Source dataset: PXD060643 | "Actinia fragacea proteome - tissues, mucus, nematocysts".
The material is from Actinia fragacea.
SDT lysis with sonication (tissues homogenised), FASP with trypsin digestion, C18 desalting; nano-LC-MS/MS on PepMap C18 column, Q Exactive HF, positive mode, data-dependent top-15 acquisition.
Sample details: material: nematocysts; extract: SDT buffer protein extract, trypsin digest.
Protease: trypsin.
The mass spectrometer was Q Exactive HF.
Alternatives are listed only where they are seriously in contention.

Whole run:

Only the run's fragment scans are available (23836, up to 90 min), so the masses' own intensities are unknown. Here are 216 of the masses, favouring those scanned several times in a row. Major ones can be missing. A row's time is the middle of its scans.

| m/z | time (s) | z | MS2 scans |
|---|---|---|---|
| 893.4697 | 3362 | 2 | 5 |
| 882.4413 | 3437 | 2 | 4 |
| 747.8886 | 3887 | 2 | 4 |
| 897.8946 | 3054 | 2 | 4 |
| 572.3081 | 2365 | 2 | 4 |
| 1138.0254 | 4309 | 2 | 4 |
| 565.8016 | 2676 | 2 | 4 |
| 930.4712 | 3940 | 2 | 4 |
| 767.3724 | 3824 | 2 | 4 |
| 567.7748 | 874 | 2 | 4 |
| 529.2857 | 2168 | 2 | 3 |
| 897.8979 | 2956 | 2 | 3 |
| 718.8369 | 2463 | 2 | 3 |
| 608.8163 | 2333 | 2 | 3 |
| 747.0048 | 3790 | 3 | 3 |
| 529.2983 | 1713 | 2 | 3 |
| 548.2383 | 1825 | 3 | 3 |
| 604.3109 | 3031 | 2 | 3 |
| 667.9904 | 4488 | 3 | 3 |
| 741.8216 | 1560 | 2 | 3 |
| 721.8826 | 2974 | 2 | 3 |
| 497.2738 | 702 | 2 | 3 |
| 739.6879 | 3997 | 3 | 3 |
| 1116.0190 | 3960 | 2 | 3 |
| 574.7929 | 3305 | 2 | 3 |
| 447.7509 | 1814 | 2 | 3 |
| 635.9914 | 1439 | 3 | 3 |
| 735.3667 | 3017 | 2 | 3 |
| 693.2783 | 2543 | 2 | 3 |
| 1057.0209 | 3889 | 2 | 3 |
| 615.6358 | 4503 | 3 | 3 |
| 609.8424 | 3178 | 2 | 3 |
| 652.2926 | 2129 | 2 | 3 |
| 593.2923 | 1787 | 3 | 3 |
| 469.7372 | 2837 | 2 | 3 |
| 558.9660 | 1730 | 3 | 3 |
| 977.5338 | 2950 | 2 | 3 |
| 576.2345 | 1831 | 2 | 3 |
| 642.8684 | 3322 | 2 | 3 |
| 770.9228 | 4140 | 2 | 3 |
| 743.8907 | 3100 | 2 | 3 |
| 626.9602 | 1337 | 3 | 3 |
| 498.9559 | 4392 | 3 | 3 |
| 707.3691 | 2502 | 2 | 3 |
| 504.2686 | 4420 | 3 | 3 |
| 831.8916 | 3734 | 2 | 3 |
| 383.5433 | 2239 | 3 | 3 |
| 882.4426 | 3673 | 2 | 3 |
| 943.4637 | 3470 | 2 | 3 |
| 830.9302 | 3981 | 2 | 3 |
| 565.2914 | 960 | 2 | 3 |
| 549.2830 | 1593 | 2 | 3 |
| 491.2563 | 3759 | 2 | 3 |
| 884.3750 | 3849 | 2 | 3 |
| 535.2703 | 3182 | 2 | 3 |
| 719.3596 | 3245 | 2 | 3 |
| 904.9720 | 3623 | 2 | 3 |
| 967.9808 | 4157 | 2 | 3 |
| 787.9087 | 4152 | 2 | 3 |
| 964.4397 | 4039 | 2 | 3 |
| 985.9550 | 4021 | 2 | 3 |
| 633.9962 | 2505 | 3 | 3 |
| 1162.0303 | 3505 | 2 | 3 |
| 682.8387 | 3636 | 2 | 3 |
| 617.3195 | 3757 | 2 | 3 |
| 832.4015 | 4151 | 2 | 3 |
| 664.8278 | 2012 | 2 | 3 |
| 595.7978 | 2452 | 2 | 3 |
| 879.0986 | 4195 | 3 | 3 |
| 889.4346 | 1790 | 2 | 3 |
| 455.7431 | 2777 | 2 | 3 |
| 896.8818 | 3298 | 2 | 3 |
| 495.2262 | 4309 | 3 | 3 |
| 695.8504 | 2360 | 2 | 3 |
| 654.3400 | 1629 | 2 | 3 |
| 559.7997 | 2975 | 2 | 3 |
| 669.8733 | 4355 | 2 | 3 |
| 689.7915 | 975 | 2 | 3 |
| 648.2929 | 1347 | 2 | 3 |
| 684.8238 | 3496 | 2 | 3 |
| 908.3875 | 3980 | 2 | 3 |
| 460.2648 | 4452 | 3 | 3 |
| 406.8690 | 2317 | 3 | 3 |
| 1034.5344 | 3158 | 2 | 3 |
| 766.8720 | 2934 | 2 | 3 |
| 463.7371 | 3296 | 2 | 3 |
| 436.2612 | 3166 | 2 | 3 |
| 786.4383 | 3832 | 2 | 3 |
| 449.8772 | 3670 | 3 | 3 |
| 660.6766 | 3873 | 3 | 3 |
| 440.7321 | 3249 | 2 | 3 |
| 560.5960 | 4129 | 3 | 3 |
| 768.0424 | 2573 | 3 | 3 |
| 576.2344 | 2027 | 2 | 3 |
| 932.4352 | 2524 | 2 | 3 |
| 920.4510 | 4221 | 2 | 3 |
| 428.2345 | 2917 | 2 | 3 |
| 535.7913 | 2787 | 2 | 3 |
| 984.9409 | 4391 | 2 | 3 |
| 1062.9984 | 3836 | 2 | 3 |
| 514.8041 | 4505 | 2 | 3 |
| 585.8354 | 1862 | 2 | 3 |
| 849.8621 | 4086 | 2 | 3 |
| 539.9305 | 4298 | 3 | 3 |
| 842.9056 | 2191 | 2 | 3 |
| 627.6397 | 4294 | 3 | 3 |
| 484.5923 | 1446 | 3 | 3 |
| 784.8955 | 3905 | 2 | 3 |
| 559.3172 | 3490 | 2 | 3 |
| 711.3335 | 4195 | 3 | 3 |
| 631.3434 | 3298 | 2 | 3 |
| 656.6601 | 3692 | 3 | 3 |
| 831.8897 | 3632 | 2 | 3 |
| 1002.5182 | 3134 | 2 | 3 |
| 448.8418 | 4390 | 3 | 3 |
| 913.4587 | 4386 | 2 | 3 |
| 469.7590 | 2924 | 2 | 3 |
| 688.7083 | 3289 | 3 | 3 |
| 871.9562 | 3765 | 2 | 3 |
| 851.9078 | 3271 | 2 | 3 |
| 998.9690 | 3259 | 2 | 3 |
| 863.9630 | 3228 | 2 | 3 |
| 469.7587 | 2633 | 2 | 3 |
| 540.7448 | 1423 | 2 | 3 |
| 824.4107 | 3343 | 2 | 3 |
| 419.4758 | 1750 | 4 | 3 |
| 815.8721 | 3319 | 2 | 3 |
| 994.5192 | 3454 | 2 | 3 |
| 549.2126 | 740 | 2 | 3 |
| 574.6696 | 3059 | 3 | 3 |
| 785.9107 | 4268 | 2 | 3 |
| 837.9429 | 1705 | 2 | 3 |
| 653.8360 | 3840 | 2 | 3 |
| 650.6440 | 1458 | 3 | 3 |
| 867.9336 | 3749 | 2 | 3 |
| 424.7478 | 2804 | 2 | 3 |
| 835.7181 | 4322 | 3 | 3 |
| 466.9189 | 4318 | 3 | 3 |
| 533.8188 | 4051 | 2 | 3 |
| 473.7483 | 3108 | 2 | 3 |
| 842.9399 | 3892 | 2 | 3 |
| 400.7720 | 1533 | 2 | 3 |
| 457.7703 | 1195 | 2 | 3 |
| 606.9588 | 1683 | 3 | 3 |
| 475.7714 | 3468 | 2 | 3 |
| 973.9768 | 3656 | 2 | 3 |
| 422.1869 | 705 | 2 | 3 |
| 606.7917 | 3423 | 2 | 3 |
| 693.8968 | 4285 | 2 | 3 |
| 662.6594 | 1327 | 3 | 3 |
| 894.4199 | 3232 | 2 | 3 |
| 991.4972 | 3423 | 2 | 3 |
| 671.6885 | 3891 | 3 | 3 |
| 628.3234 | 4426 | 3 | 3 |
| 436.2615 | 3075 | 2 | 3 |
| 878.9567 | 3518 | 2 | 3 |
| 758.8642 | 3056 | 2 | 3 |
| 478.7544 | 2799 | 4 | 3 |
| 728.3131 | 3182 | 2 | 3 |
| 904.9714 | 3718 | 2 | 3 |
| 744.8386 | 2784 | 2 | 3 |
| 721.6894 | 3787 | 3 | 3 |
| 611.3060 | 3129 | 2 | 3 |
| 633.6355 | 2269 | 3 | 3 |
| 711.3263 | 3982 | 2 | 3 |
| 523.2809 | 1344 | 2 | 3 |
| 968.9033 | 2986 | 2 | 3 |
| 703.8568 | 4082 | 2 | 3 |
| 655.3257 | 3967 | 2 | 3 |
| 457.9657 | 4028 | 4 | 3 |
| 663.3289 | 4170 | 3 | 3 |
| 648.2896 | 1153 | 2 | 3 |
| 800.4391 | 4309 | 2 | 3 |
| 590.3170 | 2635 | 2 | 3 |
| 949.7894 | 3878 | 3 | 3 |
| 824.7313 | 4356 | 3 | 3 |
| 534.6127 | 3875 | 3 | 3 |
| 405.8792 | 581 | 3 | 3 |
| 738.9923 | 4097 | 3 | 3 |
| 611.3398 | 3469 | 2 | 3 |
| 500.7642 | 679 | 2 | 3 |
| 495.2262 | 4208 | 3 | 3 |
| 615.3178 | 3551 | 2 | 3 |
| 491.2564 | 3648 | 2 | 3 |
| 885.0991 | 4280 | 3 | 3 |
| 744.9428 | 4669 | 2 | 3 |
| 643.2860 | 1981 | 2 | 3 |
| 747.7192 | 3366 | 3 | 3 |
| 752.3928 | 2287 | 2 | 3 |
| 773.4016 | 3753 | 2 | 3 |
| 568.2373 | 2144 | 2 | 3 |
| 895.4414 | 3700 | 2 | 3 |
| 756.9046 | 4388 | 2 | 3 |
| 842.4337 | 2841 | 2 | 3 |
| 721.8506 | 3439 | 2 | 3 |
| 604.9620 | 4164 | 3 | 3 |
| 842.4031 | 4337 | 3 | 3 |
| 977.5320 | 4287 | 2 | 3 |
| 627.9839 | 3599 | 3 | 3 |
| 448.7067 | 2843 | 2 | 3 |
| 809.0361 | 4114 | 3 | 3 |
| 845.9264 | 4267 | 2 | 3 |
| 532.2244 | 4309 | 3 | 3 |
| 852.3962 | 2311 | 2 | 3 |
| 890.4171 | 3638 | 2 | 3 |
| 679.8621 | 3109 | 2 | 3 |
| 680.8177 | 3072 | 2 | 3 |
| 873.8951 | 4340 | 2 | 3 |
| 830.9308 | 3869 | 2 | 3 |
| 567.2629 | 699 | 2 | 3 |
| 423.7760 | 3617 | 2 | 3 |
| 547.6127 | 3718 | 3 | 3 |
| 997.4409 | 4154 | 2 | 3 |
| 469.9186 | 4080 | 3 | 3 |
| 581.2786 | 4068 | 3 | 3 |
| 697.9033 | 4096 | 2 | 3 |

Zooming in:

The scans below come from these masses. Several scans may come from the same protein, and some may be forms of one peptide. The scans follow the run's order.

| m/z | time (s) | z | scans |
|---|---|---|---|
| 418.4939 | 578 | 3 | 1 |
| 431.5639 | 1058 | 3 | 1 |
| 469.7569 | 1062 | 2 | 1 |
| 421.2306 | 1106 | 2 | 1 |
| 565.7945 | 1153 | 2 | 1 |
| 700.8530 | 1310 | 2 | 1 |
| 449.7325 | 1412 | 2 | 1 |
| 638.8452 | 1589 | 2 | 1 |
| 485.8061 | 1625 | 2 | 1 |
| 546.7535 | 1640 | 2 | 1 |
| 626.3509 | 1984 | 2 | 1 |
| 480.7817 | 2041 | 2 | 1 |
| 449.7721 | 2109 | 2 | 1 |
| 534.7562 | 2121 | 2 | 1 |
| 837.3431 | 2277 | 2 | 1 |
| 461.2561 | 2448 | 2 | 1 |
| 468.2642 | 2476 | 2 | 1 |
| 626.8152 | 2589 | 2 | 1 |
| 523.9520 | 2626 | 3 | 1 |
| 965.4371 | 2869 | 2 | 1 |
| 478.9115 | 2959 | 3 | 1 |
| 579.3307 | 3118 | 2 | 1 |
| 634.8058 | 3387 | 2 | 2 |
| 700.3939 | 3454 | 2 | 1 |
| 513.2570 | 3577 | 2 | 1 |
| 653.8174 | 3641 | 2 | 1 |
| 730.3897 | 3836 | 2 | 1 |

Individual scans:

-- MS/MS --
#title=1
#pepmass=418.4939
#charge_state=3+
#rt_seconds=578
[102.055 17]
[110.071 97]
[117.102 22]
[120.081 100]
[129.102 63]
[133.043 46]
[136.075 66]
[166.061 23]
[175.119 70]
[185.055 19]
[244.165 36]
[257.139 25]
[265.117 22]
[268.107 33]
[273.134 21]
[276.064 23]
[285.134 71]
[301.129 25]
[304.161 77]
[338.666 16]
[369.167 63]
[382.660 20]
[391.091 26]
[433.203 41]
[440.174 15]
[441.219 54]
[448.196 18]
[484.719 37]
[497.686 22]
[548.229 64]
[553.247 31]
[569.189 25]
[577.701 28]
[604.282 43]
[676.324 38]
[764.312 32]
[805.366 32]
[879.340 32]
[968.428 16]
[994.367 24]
Top hit: VC(+57.02)DDC(+57.02)YHER
Reliability: 0.99
From: Four and a half LIM domains protein 2-like (LOC116299766, A0A6P8IAU5, Actinia tenebrosa)
Fragment matches: y1+ 175.119, y2+ 304.161, y3+ 441.219, y4+ 604.282, y5+ 764.312, y5++ 382.660, y6+ 879.340, y6++ 440.174, y7+ 994.367, y7++ 497.686, y8++ 577.701, y8-NH3++ 569.189, int. C(+57.02)DD 391.091, Imm-E 102.055, Imm-H 110.071, Imm-C(cam) 133.043, Imm-Y 136.075

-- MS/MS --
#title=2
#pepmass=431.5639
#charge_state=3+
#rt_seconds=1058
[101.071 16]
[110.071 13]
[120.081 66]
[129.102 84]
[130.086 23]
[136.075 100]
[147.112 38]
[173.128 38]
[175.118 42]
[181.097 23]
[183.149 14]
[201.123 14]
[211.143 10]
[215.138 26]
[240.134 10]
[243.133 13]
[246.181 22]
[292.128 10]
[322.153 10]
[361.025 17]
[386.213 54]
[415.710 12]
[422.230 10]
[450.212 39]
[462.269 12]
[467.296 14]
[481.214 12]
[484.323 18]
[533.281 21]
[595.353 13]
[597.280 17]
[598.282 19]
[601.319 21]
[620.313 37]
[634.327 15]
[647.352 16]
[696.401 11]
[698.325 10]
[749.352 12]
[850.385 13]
Top hit: KPLAGQTFQM(+15.99)R
Reliability: 0.99
From: Four and a half LIM domains protein 2-like (LOC116299766, A0A6P8IAU5, Actinia tenebrosa)
Fragment matches: y1+ 175.118, y2+ 322.153, y3+ 450.212, y4+ 597.280, y5+ 698.325, b5+ 467.296, b6+ 595.353, b7+ 696.401, y3-CH4SO+ 386.213, y4-CH4SO+ 533.281, y5-CH4SO+ 634.327, Imm-Q 101.071, Imm-F 120.081

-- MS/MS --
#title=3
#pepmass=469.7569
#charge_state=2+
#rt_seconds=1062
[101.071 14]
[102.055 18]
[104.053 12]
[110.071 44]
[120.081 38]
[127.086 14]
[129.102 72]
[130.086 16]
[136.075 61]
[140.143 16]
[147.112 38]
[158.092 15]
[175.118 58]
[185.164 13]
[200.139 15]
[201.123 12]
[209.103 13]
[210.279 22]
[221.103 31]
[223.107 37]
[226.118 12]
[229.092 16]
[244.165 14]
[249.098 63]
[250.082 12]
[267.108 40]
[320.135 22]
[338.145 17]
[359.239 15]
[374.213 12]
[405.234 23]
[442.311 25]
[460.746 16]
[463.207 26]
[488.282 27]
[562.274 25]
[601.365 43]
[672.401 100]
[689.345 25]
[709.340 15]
Top hit: EHAIEALR
Reliability: 0.99
From: 60S ribosomal protein L10-like (LOC116308881, A0A6P8J675, Actinia tenebrosa)
Fragment matches: y1+ 175.118, y3+ 359.239, y4+ 488.282, y5+ 601.365, y6+ 672.401, y7++ 405.234, b2+ 267.108, b3+ 338.145, b4++ 226.118, y1-NH3+ 158.092, b2-H2O+ 249.098, b3-H2O+ 320.135, a1+ 102.055, p-H2O++ 460.746, int. HA 209.103, Imm-H 110.071

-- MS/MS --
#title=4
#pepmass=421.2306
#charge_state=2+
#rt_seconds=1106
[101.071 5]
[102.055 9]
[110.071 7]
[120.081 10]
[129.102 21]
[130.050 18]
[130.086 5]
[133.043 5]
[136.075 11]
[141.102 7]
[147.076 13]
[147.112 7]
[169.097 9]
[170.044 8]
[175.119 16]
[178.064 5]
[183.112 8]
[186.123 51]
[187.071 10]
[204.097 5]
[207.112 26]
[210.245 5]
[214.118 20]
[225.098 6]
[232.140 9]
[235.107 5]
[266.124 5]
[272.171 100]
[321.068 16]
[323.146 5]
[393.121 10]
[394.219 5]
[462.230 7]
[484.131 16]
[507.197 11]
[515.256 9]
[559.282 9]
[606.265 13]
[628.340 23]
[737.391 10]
Top hit: NVIQDPR
Reliability: 0.98
From: T-complex protein 1 subunit gamma (LOC116306122, A0A6P8IY04, Actinia tenebrosa)
Fragment matches: y1+ 175.119, y2+ 272.171, y4+ 515.256, y5+ 628.340, b2+ 214.118, a2+ 186.123, Imm-Q 101.071

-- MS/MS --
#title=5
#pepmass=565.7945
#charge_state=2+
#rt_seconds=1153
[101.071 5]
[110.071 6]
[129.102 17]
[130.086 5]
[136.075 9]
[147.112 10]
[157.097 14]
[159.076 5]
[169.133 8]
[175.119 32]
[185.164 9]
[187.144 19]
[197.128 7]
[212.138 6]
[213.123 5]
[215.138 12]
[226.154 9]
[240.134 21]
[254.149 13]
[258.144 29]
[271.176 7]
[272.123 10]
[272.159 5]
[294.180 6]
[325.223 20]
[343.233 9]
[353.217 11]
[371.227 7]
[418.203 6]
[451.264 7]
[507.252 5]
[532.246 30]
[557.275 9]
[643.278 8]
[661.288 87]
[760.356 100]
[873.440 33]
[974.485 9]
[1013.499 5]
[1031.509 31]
Top hit: VGTLVENNER
Reliability: 0.99
From: Eukaryotic translation initiation factor 3 subunit C (LOC116296209, A0A6P8I552, Actinia tenebrosa)
Fragment matches: y1+ 175.119, y3+ 418.203, y4+ 532.246, y5+ 661.288, y6+ 760.356, y7+ 873.440, y8+ 974.485, y9+ 1031.509, b2+ 157.097, b3+ 258.144, b4+ 371.227, y5-H2O+ 643.278, y9-H2O+ 1013.499, y9-H2O++ 507.252, b3-H2O+ 240.134, b4-H2O+ 353.217, a2+ 129.102, a4+ 343.233, p-NH3++ 557.275, int. GT 159.076, int. TL-CO 187.144, int. TL-H2O 197.128, int. TL 215.138, int. GTL-H2O 254.149, int. GTL 272.159

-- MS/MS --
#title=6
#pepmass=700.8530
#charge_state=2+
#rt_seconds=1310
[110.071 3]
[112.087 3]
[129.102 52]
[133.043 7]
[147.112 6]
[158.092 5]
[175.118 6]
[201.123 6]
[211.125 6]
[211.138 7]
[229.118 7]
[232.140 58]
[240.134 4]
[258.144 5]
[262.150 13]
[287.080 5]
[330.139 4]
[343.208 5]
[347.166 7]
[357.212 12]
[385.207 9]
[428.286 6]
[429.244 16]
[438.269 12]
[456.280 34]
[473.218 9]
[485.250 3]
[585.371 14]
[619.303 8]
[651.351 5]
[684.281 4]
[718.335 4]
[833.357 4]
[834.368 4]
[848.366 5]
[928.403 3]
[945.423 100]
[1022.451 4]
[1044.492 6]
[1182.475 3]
Top hit: VEKVPGGDIEDSR
Reliability: 0.99
From: T-complex protein 1 subunit gamma (LOC116306122, A0A6P8IY04, Actinia tenebrosa)
Fragment matches: y1+ 175.118, y2+ 262.150, y5+ 619.303, y8+ 848.366, y9+ 945.423, y9++ 473.218, y10+ 1044.492, b2+ 229.118, b3+ 357.212, b4+ 456.280, y1-NH3+ 158.092, y9-NH3+ 928.403, b4-H2O+ 438.269, a2+ 201.123, a4+ 428.286, int. EK-H2O 240.134, int. EK 258.144, Imm-R-NH3 112.087

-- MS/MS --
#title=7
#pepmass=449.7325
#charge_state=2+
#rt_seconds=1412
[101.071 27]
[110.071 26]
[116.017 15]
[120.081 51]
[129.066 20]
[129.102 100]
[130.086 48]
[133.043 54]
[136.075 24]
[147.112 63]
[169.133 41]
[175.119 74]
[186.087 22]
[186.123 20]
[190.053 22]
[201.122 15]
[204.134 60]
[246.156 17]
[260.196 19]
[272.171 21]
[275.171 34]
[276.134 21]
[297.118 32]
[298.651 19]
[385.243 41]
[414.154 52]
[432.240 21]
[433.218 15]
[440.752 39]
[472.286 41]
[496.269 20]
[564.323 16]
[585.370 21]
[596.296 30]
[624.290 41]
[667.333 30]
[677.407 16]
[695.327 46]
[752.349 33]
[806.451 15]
Top hit: C(+39.99)RNPLAGK
Reliability: 0.70
From: Four and a half LIM domains protein 2-like (LOC116299766, A0A6P8IAU5, Actinia tenebrosa), if the peptide is right
Fragment matches: y1+ 147.112, y2+ 204.134, y3+ 275.171, b3+ 414.154, b5+ 624.290, b6+ 695.327, b7+ 752.349, y1-H2O+ 129.102, y1-NH3+ 130.086, y2-H2O+ 186.123, a1+ 116.017, a5+ 596.296, a6+ 667.333

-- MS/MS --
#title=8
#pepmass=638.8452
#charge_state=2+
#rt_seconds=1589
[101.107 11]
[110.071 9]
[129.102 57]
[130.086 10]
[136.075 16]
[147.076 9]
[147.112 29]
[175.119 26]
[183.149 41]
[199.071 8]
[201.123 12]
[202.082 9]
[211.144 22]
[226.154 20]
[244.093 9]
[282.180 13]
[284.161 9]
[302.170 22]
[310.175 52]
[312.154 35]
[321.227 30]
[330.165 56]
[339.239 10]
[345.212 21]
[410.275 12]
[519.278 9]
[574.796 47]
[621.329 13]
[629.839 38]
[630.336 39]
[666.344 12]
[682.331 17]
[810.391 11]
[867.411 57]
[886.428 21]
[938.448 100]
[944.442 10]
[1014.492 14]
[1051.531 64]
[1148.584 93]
Top hit: KPLAGQTFQMR
Reliability: 0.99
From: Four and a half LIM domains protein 2-like (LOC116299766, A0A6P8IAU5, Actinia tenebrosa)
Fragment matches: y1+ 175.119, y5+ 682.331, y6+ 810.391, y7+ 867.411, y8+ 938.448, y9+ 1051.531, y10+ 1148.584, y10++ 574.796, b2+ 226.154, b3+ 339.239, b4+ 410.275, b3-H2O+ 321.227, a1+ 101.107, p-H2O++ 629.839, int. PL-CO 183.149, int. PL 211.144, int. PLA 282.180, p-H2O++ M+1 630.336

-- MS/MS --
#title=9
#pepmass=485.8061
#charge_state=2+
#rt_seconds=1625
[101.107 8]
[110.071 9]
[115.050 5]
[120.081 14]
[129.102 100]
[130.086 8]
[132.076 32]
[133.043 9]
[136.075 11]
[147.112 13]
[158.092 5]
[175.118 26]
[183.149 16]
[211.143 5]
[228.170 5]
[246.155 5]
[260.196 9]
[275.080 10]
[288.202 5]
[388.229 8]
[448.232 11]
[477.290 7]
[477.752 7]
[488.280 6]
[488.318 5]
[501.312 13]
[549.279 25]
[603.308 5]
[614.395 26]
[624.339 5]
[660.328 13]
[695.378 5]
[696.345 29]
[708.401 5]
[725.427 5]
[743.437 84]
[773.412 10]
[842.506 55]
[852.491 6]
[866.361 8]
Top hit: KLDIRPTK
Reliability: 0.95
From: Prominin-1-A-like (LOC116296888, A0A6P8HWU3, Actinia tenebrosa)
Fragment matches: y1+ 147.112, y4+ 501.312, y5+ 614.395, y7+ 842.506, y1-H2O+ 129.102, y1-NH3+ 130.086, a1+ 101.107, p-NH3++ 477.290
Probable co-eluting peptide: QALGDIEAR, 2+, precursor 486.76. Ions: y1+ 175.118, y2+ 246.155, y4+ 488.280, y5+ 603.308, y6+ 660.328, y7+ 773.412

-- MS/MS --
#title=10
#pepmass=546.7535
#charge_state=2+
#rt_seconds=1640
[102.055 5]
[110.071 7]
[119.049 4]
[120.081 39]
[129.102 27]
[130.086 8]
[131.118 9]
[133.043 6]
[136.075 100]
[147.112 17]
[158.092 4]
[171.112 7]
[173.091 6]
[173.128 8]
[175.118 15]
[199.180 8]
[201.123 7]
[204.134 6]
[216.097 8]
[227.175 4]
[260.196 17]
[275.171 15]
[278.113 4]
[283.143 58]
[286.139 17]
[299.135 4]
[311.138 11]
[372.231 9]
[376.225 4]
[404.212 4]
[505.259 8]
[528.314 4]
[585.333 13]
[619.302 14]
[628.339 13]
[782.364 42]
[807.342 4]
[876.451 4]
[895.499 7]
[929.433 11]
Top hit: YFYNTEAGK
Reliability: 0.99
From: Actinia tenebrosa protease inhibitors (A0A6P8HC43, Actinia tenebrosa)
Fragment matches: y1+ 147.112, y2+ 204.134, y3+ 275.171, y4+ 404.212, y5+ 505.259, y6+ 619.302, y7+ 782.364, y8+ 929.433, b2+ 311.138, y1-H2O+ 129.102, y1-NH3+ 130.086, a2+ 283.143, int. NT 216.097, int. YN 278.113, Imm-E 102.055, Imm-F 120.081, Imm-Y 136.075

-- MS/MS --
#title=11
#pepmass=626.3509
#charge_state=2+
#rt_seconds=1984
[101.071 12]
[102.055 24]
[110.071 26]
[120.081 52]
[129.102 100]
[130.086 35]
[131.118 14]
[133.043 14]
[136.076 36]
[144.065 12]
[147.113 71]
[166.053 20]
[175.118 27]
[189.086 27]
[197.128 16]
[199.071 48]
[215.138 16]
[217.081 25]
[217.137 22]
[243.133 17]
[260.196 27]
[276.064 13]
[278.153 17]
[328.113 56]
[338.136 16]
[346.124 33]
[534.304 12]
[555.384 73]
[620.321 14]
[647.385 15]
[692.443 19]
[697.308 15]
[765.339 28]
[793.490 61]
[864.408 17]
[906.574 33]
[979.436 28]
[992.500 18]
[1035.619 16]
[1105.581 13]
Top hit: DTEITHPVVLK
Reliability: 0.99
From: Eukaryotic translation initiation factor 3 subunit C (LOC116296209, A0A6P8I552, Actinia tenebrosa)
Fragment matches: y1+ 147.113, y2+ 260.196, y5+ 555.384, y6+ 692.443, y7+ 793.490, y8+ 906.574, y9+ 1035.619, b2+ 217.081, b3+ 346.124, b6+ 697.308, b9+ 992.500, b10+ 1105.581, y1-H2O+ 129.102, y1-NH3+ 130.086, b2-H2O+ 199.071, b3-H2O+ 328.113, a2+ 189.086, int. PV 197.128, int. IT 215.138, int. EI 243.133, Imm-E 102.055, Imm-H 110.071

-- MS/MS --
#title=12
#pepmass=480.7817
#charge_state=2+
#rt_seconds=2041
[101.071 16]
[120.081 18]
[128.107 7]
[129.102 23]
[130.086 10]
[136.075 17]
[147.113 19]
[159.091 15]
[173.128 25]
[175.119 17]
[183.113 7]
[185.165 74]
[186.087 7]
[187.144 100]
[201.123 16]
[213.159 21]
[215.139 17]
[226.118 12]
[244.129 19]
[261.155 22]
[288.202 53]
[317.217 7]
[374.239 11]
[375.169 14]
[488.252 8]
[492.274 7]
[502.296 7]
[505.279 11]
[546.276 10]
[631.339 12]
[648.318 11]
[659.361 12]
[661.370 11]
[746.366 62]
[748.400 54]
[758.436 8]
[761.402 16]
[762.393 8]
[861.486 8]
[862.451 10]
Top hit: VLSGVMINK
Reliability: 0.99
From: T-complex protein 1 subunit gamma (LOC116306122, A0A6P8IY04, Actinia tenebrosa)
Fragment matches: y1+ 147.113, y2+ 261.155, y3+ 374.239, y4+ 505.279, y6+ 661.370, y7+ 748.400, y8+ 861.486, b2+ 213.159, y1-H2O+ 129.102, y1-NH3+ 130.086, y2-NH3+ 244.129, y4-NH3+ 488.252, a2+ 185.165, int. SGVM 375.169

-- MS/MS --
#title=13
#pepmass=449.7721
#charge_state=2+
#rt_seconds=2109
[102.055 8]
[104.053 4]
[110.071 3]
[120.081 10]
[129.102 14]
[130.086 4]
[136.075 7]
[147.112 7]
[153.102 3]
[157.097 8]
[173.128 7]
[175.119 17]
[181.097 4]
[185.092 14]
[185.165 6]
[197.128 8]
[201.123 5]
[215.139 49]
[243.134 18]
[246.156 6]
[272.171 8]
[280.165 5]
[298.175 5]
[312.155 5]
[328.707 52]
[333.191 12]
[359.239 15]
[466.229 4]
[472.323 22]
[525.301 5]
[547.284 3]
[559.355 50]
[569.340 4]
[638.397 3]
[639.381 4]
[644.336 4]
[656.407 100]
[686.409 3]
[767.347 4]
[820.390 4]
Top hit: LEGKPLNK
Reliability: 0.50
From: Pyruvate dehydrogenase phosphatase regulatory subunit, mitochondrial-like isoform X1 (LOC116300961, A0A6P8IGA7, Actinia tenebrosa), if the peptide is right
Fragment matches: y1+ 147.112, y6+ 656.407, y6++ 328.707, b2+ 243.134, b5+ 525.301, y1-H2O+ 129.102, y1-NH3+ 130.086, y6-NH3+ 639.381, a2+ 215.139, Imm-E 102.055

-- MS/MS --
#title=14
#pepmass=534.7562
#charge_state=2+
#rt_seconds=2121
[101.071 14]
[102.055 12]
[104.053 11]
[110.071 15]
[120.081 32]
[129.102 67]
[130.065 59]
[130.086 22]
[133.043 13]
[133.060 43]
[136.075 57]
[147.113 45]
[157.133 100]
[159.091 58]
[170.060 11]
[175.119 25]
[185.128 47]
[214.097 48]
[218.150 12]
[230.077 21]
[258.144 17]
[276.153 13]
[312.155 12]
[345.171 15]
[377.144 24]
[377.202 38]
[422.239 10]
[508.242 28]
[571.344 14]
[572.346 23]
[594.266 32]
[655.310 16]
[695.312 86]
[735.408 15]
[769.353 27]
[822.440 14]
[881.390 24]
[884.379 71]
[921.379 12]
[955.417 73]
Top hit: LADEYQMAK
Reliability: 0.90
From: Speckle-type POZ protein-like (LOC116300508, A0A6P8IEG7, Actinia tenebrosa)
Fragment matches: y1+ 147.113, y2+ 218.150, y6+ 769.353, y7+ 884.379, y8+ 955.417, b2+ 185.128, y1-H2O+ 129.102, y1-NH3+ 130.086, a2+ 157.133, Imm-Q 101.071, Imm-E 102.055, Imm-M 104.053, Imm-Y 136.075

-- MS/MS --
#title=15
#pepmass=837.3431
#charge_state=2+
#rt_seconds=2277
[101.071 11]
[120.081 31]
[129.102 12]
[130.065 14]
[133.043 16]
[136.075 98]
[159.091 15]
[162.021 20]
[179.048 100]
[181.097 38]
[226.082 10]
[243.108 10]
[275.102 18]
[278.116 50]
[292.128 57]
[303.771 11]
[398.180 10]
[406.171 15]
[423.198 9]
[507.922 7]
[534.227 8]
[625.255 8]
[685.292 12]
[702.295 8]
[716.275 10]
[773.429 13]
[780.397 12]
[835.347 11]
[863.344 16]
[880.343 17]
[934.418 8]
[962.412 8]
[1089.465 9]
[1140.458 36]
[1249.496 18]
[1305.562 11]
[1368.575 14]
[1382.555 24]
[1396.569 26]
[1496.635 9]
Top hit: YQNQPYHGTC(+57.02)FVC(+57.02)
Reliability: 0.99
From: Four and a half LIM domains protein 2-like (LOC116299766, A0A6P8IAU5, Actinia tenebrosa)
Fragment matches: y1+ 179.048, y2+ 278.116, y7+ 880.343, y9+ 1140.458, y11+ 1382.555, b2+ 292.128, b3+ 406.171, b4+ 534.227, b9+ 1089.465, b10+ 1249.496, b10++ 625.255, b11+ 1396.569, b2-NH3+ 275.102, a11+ 1368.575, int. QN 243.108, int. PYH 398.180, int. PYHGTC(+57.02) 716.275, Imm-Q 101.071, Imm-F 120.081, Imm-C(cam) 133.043, Imm-Y 136.075

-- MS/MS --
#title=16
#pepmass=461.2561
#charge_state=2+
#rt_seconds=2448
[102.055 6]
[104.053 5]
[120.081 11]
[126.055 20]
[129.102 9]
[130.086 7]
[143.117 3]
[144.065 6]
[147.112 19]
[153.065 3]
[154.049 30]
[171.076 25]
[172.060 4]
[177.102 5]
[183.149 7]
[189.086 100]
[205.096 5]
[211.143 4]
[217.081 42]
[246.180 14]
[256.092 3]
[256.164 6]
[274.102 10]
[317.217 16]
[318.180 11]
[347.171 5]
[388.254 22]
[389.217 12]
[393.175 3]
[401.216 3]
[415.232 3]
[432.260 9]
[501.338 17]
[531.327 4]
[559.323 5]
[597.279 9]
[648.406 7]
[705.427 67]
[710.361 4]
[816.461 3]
Top hit: SEGFLAAVK
Reliability: 0.99
From: Uncharacterized protein LOC116302086 (LOC116302086, A0A6P8IJR2, Actinia tenebrosa)
Fragment matches: y1+ 147.112, y2+ 246.180, y3+ 317.217, y4+ 388.254, y5+ 501.338, y6+ 648.406, y7+ 705.427, b2+ 217.081, b3+ 274.102, y1-H2O+ 129.102, y1-NH3+ 130.086, y8-H2O+ 816.461, b3-H2O+ 256.092, a2+ 189.086, int. GF-CO 177.102, int. GF 205.096, int. LAA 256.164, int. GFL 318.180, int. GFLA 389.217, Imm-E 102.055, Imm-F 120.081

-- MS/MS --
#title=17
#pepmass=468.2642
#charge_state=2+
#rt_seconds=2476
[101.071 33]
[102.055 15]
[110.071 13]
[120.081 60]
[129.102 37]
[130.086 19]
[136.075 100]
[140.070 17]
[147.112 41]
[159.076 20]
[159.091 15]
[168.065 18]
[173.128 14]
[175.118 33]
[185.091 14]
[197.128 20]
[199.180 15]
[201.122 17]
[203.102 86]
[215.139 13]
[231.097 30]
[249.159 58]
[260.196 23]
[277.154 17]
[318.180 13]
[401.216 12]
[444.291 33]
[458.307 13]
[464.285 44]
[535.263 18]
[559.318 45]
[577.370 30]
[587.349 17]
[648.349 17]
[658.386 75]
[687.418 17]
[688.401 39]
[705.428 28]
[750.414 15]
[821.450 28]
Top hit: TEQIGFLK
Reliability: 0.99
From: Eukaryotic translation initiation factor 3 subunit C (LOC116296209, A0A6P8I552, Actinia tenebrosa)
Fragment matches: y1+ 147.112, y2+ 260.196, y4+ 464.285, y5+ 577.370, y6+ 705.428, b2+ 231.097, y1-H2O+ 129.102, y1-NH3+ 130.086, y6-NH3+ 688.401, a2+ 203.102, int. IGF 318.180, Imm-Q 101.071, Imm-E 102.055, Imm-F 120.081

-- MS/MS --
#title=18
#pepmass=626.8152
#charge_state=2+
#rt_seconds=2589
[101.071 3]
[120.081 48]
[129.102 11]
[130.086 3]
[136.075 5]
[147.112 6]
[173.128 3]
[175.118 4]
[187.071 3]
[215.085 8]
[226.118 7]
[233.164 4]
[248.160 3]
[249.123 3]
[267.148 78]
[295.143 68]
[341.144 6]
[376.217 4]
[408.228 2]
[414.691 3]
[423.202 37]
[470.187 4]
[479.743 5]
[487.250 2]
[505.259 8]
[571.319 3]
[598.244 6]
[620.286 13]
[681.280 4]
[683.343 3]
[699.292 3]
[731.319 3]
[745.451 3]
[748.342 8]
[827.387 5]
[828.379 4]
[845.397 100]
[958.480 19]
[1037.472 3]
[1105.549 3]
Top hit: FFLPQDEQTK
Reliability: 0.99
From: Steroid 21-hydroxylase (LOC116300467, A0A6P8IAL8, Actinia tenebrosa)
Fragment matches: y1+ 147.112, y2+ 248.160, y3+ 376.217, y4+ 505.259, y5+ 620.286, y6+ 748.342, y7+ 845.397, y7++ 423.202, y8+ 958.480, y8++ 479.743, y9+ 1105.549, b2+ 295.143, b3+ 408.228, y1-H2O+ 129.102, y1-NH3+ 130.086, y4-H2O+ 487.250, y6-NH3+ 731.319, y7-H2O+ 827.387, y7-NH3++ 414.691, a2+ 267.148, int. PQ 226.118, int. PQD 341.144, int. PQDE 470.187, int. PQDEQ 598.244, int. PQDEQT 699.292, Imm-Q 101.071, Imm-F 120.081

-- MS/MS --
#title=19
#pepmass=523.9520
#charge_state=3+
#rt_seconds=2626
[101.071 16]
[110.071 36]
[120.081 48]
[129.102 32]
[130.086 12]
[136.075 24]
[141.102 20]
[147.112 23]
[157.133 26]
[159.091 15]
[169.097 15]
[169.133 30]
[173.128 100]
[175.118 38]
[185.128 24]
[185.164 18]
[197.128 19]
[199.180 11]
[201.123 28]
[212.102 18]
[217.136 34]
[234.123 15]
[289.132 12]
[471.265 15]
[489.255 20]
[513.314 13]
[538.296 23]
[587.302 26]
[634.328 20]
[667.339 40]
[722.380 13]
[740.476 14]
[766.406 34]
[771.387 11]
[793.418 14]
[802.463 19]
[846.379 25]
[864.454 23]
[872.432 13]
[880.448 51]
Top hit: SLPVTSITHYAAPGR
Reliability: 0.99
From: alpha-mannosidase (LOC116306334, A0A6P8J3R6, Actinia tenebrosa)
Fragment matches: y1+ 175.118, y5+ 471.265, y6+ 634.328, y7+ 771.387, y8+ 872.432, y11++ 587.302, b2+ 201.123, a2+ 173.128, Imm-H 110.071, Imm-Y 136.075

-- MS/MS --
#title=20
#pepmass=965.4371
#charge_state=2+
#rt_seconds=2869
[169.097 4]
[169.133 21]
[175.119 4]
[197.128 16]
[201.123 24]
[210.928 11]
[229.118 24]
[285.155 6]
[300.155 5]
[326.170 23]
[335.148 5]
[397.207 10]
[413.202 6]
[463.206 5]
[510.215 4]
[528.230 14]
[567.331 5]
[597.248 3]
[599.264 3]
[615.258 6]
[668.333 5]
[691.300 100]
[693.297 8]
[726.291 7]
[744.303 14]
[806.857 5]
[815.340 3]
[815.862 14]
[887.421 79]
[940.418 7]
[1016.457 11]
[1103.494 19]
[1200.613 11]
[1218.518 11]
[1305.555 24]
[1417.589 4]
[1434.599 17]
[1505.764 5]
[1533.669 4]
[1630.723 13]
Top hit: DIAPVESDSEPVPMQC(+57.02)R
Reliability: 0.99
From: Caspase-3-like (LOC116305833, A0A6P8J0G4, Actinia tenebrosa)
Fragment matches: y1+ 175.119, y2+ 335.148, y3+ 463.206, y5+ 691.300, y7+ 887.421, y8+ 1016.457, y9+ 1103.494, y10+ 1218.518, y11+ 1305.555, y12+ 1434.599, y13+ 1533.669, y14+ 1630.723, y14++ 815.862, b2+ 229.118, b3+ 300.155, b4+ 397.207, y14-H2O++ 806.857, a2+ 201.123, int. AP 169.097, int. PV-CO 169.133, int. PV 197.128, int. PVE 326.170, int. PVES 413.202, int. PVESD 528.230, int. PVESDS 615.258

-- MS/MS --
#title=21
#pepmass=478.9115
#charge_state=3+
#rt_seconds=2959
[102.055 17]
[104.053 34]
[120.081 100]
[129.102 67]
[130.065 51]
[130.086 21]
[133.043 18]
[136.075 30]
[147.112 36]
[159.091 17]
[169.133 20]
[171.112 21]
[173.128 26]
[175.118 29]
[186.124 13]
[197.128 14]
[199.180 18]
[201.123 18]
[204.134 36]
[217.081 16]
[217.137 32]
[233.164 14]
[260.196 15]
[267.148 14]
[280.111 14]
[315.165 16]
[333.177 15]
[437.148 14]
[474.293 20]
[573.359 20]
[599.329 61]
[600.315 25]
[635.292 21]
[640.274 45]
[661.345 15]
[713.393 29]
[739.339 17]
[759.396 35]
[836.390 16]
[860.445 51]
Top hit: KLNWGPVC(+57.02)FEGK
Reliability: 0.99
From: Uncharacterized protein LOC116302086 (LOC116302086, A0A6P8IJR2, Actinia tenebrosa)
Fragment matches: y1+ 147.112, y2+ 204.134, y3+ 333.177, y5+ 640.274, y6+ 739.339, y7+ 836.390, b5+ 599.329, y1-H2O+ 129.102, y1-NH3+ 130.086, y2-H2O+ 186.124, y3-H2O+ 315.165, int. C(+57.02)FE 437.148, Imm-E 102.055, Imm-F 120.081, Imm-C(cam) 133.043, Imm-W 159.091

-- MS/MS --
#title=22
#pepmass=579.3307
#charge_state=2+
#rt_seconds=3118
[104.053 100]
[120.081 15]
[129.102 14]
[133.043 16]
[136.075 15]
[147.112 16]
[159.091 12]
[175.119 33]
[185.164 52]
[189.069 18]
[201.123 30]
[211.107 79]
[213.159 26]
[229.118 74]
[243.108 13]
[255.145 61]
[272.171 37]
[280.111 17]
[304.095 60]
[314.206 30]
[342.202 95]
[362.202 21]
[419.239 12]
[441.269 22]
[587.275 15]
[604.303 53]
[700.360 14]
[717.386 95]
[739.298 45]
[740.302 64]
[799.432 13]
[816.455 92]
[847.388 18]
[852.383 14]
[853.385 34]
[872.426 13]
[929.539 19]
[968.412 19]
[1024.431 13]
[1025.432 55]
Top hit: (+42.01)-SVIVLNQNTK
Reliability: 0.99
From: T-complex protein 1 subunit gamma (LOC116306122, A0A6P8IY04, Actinia tenebrosa)
Fragment matches: y1+ 147.112, y3+ 362.202, y5+ 604.303, y6+ 717.386, y7+ 816.455, y8+ 929.539, b2+ 229.118, b3+ 342.202, b4+ 441.269, y1-H2O+ 129.102, y5-NH3+ 587.275, y6-NH3+ 700.360, y7-NH3+ 799.432, b2-H2O+ 211.107, a2+ 201.123, a3+ 314.206, int. VI-CO 185.164, int. VI 213.159, int. NQ 243.108

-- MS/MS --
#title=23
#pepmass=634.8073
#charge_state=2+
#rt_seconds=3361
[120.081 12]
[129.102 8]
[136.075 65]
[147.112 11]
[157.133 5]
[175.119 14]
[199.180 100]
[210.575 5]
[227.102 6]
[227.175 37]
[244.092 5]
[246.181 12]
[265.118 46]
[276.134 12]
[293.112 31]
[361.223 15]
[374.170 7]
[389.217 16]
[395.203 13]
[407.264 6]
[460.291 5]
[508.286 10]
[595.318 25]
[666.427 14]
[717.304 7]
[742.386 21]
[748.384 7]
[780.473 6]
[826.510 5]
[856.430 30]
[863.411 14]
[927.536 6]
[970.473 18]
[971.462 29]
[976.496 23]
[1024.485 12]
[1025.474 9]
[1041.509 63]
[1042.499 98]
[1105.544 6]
Top hit: YEIDDPEFLK
Reliability: 0.99
From: Steroid 21-hydroxylase (LOC116300467, A0A6P8IAL8, Actinia tenebrosa)
Fragment matches: y1+ 147.112, y3+ 407.264, y6+ 748.384, y7+ 863.411, y8+ 976.496, y9+ 1105.544, b2+ 293.112, y1-H2O+ 129.102, a2+ 265.118, int. PEF 374.170, Imm-F 120.081, Imm-Y 136.075
Probable co-eluting peptide: LIANNFSLGYR, 2+, precursor 634.34. Ions: y1+ 175.119, b2+ 227.175, y3+ 395.203, y4+ 508.286, y5+ 595.318, y6+ 742.386, y7+ 856.430, y8+ 970.473, y9+ 1041.509

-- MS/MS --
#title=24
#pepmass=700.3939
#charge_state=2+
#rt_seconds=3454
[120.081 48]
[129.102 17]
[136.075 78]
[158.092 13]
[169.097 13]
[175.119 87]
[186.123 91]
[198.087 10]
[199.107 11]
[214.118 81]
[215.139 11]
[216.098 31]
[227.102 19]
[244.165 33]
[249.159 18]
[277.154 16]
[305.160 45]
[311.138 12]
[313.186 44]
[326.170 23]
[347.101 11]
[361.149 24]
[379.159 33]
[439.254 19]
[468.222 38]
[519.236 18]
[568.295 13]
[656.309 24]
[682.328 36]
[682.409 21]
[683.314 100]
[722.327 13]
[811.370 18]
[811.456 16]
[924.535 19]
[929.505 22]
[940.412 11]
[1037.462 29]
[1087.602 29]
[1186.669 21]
Top hit: NVVYLEPEVIPK
Reliability: 0.99
From: ETS-related transcription factor Elf-2-like (LOC116303140, A0A6P8INS3, Actinia tenebrosa)
Fragment matches: y2+ 244.165, y6+ 682.409, y7+ 811.456, y8+ 924.535, y9+ 1087.602, y10+ 1186.669, b2+ 214.118, b3+ 313.186, y1-H2O+ 129.102, a2+ 186.123, int. PEV 326.170, int. PEVI 439.254, Imm-Y 136.075

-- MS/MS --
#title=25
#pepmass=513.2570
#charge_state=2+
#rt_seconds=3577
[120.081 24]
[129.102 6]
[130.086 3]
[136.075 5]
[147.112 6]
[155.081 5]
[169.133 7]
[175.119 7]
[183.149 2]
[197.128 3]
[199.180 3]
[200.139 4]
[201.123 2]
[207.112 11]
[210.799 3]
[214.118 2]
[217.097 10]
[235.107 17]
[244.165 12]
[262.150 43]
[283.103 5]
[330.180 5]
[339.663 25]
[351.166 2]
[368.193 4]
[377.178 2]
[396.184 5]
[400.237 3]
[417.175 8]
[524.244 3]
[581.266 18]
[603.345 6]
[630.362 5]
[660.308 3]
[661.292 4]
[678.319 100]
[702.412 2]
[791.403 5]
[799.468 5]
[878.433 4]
Top hit: FSIPGFDSR
Reliability: 0.99
From: Uncharacterized protein LOC116302086 (LOC116302086, A0A6P8IJR2, Actinia tenebrosa)
Fragment matches: y1+ 175.119, y2+ 262.150, y3+ 377.178, y4+ 524.244, y5+ 581.266, y6+ 678.319, y6++ 339.663, y7+ 791.403, y8+ 878.433, b2+ 235.107, y6-H2O+ 660.308, y6-NH3+ 661.292, b2-H2O+ 217.097, b3-H2O+ 330.180, a2+ 207.112, int. PG 155.081, int. SI 201.123, int. PGFD 417.175, Imm-F 120.081

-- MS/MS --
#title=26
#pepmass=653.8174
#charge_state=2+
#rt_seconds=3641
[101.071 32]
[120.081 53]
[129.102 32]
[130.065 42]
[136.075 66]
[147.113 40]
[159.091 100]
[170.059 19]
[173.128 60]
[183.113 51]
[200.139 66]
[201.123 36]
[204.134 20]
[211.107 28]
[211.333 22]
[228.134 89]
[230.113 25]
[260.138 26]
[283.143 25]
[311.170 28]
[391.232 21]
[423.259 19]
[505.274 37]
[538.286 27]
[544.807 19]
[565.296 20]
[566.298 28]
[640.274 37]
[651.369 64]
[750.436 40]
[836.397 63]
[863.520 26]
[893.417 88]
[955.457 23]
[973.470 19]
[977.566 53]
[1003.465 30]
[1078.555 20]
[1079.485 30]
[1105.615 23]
Relative to scan 21, the neutral mass is about 128.09 Da lighter. Shared peaks include scan 21's y1+, y2+, y5+ and y7+.
Top hit: LNWGPVC(+57.02)FEGK
Reliability: 0.99
From: Uncharacterized protein LOC116302086 (LOC116302086, A0A6P8IJR2, Actinia tenebrosa)
Fragment matches: y1+ 147.113, y2+ 204.134, y5+ 640.274, y7+ 836.397, y8+ 893.417, b2+ 228.134, y1-H2O+ 129.102, b2-NH3+ 211.107, a2+ 200.139, Imm-F 120.081, Imm-W 159.091

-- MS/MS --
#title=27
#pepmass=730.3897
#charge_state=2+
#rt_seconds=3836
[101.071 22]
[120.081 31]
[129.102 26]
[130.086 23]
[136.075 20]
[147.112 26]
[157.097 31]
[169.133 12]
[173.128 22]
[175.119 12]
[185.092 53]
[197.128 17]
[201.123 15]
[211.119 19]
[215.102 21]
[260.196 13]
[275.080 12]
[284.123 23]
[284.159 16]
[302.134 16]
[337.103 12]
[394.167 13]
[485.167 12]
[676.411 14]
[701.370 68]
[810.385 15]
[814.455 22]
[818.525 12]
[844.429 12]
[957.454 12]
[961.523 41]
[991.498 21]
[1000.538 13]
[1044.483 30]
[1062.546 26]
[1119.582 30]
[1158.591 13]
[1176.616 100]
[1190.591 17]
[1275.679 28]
Top hit: SPVGGTFLPFGAGPR
Reliability: 0.99
From: Steroid 21-hydroxylase (LOC116300467, A0A6P8IAL8, Actinia tenebrosa)
Fragment matches: y1+ 175.119, y7+ 701.370, y8+ 814.455, y9+ 961.523, y11+ 1119.582, y12+ 1176.616, y13+ 1275.679, b2+ 185.092, b3+ 284.159, a2+ 157.097, int. PV-CO 169.133, int. PV 197.128, Imm-F 120.081

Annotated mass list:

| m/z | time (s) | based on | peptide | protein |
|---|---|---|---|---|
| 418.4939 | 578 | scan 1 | VC(+57.02)DDC(+57.02)YHER | Four and a half LIM domains protein 2-like (A0A6P8IAU5) |
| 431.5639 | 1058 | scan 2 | KPLAGQTFQM(+15.99)R | Four and a half LIM domains protein 2-like (A0A6P8IAU5) |
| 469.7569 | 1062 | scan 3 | EHAIEALR | 60S ribosomal protein L10-like (A0A6P8J675) |
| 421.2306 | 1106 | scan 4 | NVIQDPR | T-complex protein 1 subunit gamma (A0A6P8IY04) |
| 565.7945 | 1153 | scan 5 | VGTLVENNER | Eukaryotic translation initiation factor 3 subunit C (A0A6P8I552) |
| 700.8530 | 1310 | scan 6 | VEKVPGGDIEDSR | T-complex protein 1 subunit gamma (A0A6P8IY04) |
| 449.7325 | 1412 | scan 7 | C(+39.99)RNPLAGK (uncertain) | Four and a half LIM domains protein 2-like (A0A6P8IAU5), if the peptide is right |
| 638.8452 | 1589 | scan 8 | KPLAGQTFQMR | Four and a half LIM domains protein 2-like (A0A6P8IAU5) |
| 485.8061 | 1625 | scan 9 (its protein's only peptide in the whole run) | KLDIRPTK | Prominin-1-A-like (A0A6P8HWU3) (rests on one peptide) |
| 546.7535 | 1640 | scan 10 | YFYNTEAGK | Actinia tenebrosa protease inhibitors (A0A6P8HC43) |
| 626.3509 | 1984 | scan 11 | DTEITHPVVLK | Eukaryotic translation initiation factor 3 subunit C (A0A6P8I552) |
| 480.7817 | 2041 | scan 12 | VLSGVMINK | T-complex protein 1 subunit gamma (A0A6P8IY04) |
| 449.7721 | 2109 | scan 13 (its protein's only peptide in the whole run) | LEGKPLNK (uncertain) | Pyruvate dehydrogenase phosphatase regulatory subunit, mitochondrial-like isoform X1 (A0A6P8IGA7), if the peptide is right (rests on one peptide) |
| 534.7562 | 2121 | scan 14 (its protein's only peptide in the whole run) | LADEYQMAK | Speckle-type POZ protein-like (A0A6P8IEG7) (rests on one peptide) |
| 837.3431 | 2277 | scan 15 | YQNQPYHGTC(+57.02)FVC(+57.02) | Four and a half LIM domains protein 2-like (A0A6P8IAU5) |
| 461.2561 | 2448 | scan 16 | SEGFLAAVK | Uncharacterized protein LOC116302086 (A0A6P8IJR2) |
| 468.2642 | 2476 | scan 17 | TEQIGFLK | Eukaryotic translation initiation factor 3 subunit C (A0A6P8I552) |
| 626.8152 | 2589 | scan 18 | FFLPQDEQTK | Steroid 21-hydroxylase (A0A6P8IAL8) |
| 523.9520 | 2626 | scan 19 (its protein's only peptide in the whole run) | SLPVTSITHYAAPGR | alpha-mannosidase (A0A6P8J3R6) (rests on one peptide) |
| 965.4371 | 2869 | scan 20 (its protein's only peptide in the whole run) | DIAPVESDSEPVPMQC(+57.02)R | Caspase-3-like (A0A6P8J0G4) (rests on one peptide) |
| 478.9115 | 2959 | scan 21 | KLNWGPVC(+57.02)FEGK | Uncharacterized protein LOC116302086 (A0A6P8IJR2) |
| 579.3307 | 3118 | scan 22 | (+42.01)-SVIVLNQNTK | T-complex protein 1 subunit gamma (A0A6P8IY04) |
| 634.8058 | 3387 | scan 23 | YEIDDPEFLK | Steroid 21-hydroxylase (A0A6P8IAL8) |
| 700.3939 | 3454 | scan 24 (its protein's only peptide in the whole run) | NVVYLEPEVIPK | ETS-related transcription factor Elf-2-like (A0A6P8INS3) (rests on one peptide) |
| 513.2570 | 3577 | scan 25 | FSIPGFDSR | Uncharacterized protein LOC116302086 (A0A6P8IJR2) |
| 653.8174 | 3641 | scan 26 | LNWGPVC(+57.02)FEGK | Uncharacterized protein LOC116302086 (A0A6P8IJR2) |
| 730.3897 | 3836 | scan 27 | SPVGGTFLPFGAGPR | Steroid 21-hydroxylase (A0A6P8IAL8) |

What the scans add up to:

- Scans 1, 2, 8 and 15: 3 peptides of Four and a half LIM domains protein 2-like (LOC116299766, A0A6P8IAU5, Actinia tenebrosa). These scans cover residues 19-31, 36-46 and 112-120 of its 180 residues. Scan 7 may belong here too.
- Scans 4, 6, 12 and 22: 4 peptides of T-complex protein 1 subunit gamma (LOC116306122, A0A6P8IY04, Actinia tenebrosa). These scans cover residues 2-11, 198-219 and 397-403 of its 541 residues.
- Scans 5, 11 and 17: 3 peptides of Eukaryotic translation initiation factor 3 subunit C (LOC116296209, A0A6P8I552, Actinia tenebrosa). These scans cover residues 291-301, 318-325 and 853-862 of its 895 residues.
- Scans 16, 21, 25 and 26: 4 peptides of Uncharacterized protein LOC116302086 (LOC116302086, A0A6P8IJR2, Actinia tenebrosa). These scans cover residues 32-43, 54-62 and 126-134 of its 186 residues.
- Scans 18, 23 and 27: 3 peptides of Steroid 21-hydroxylase (LOC116300467, A0A6P8IAL8, Actinia tenebrosa). These scans cover residues 180-189, 216-225 and 419-433 of its 489 residues.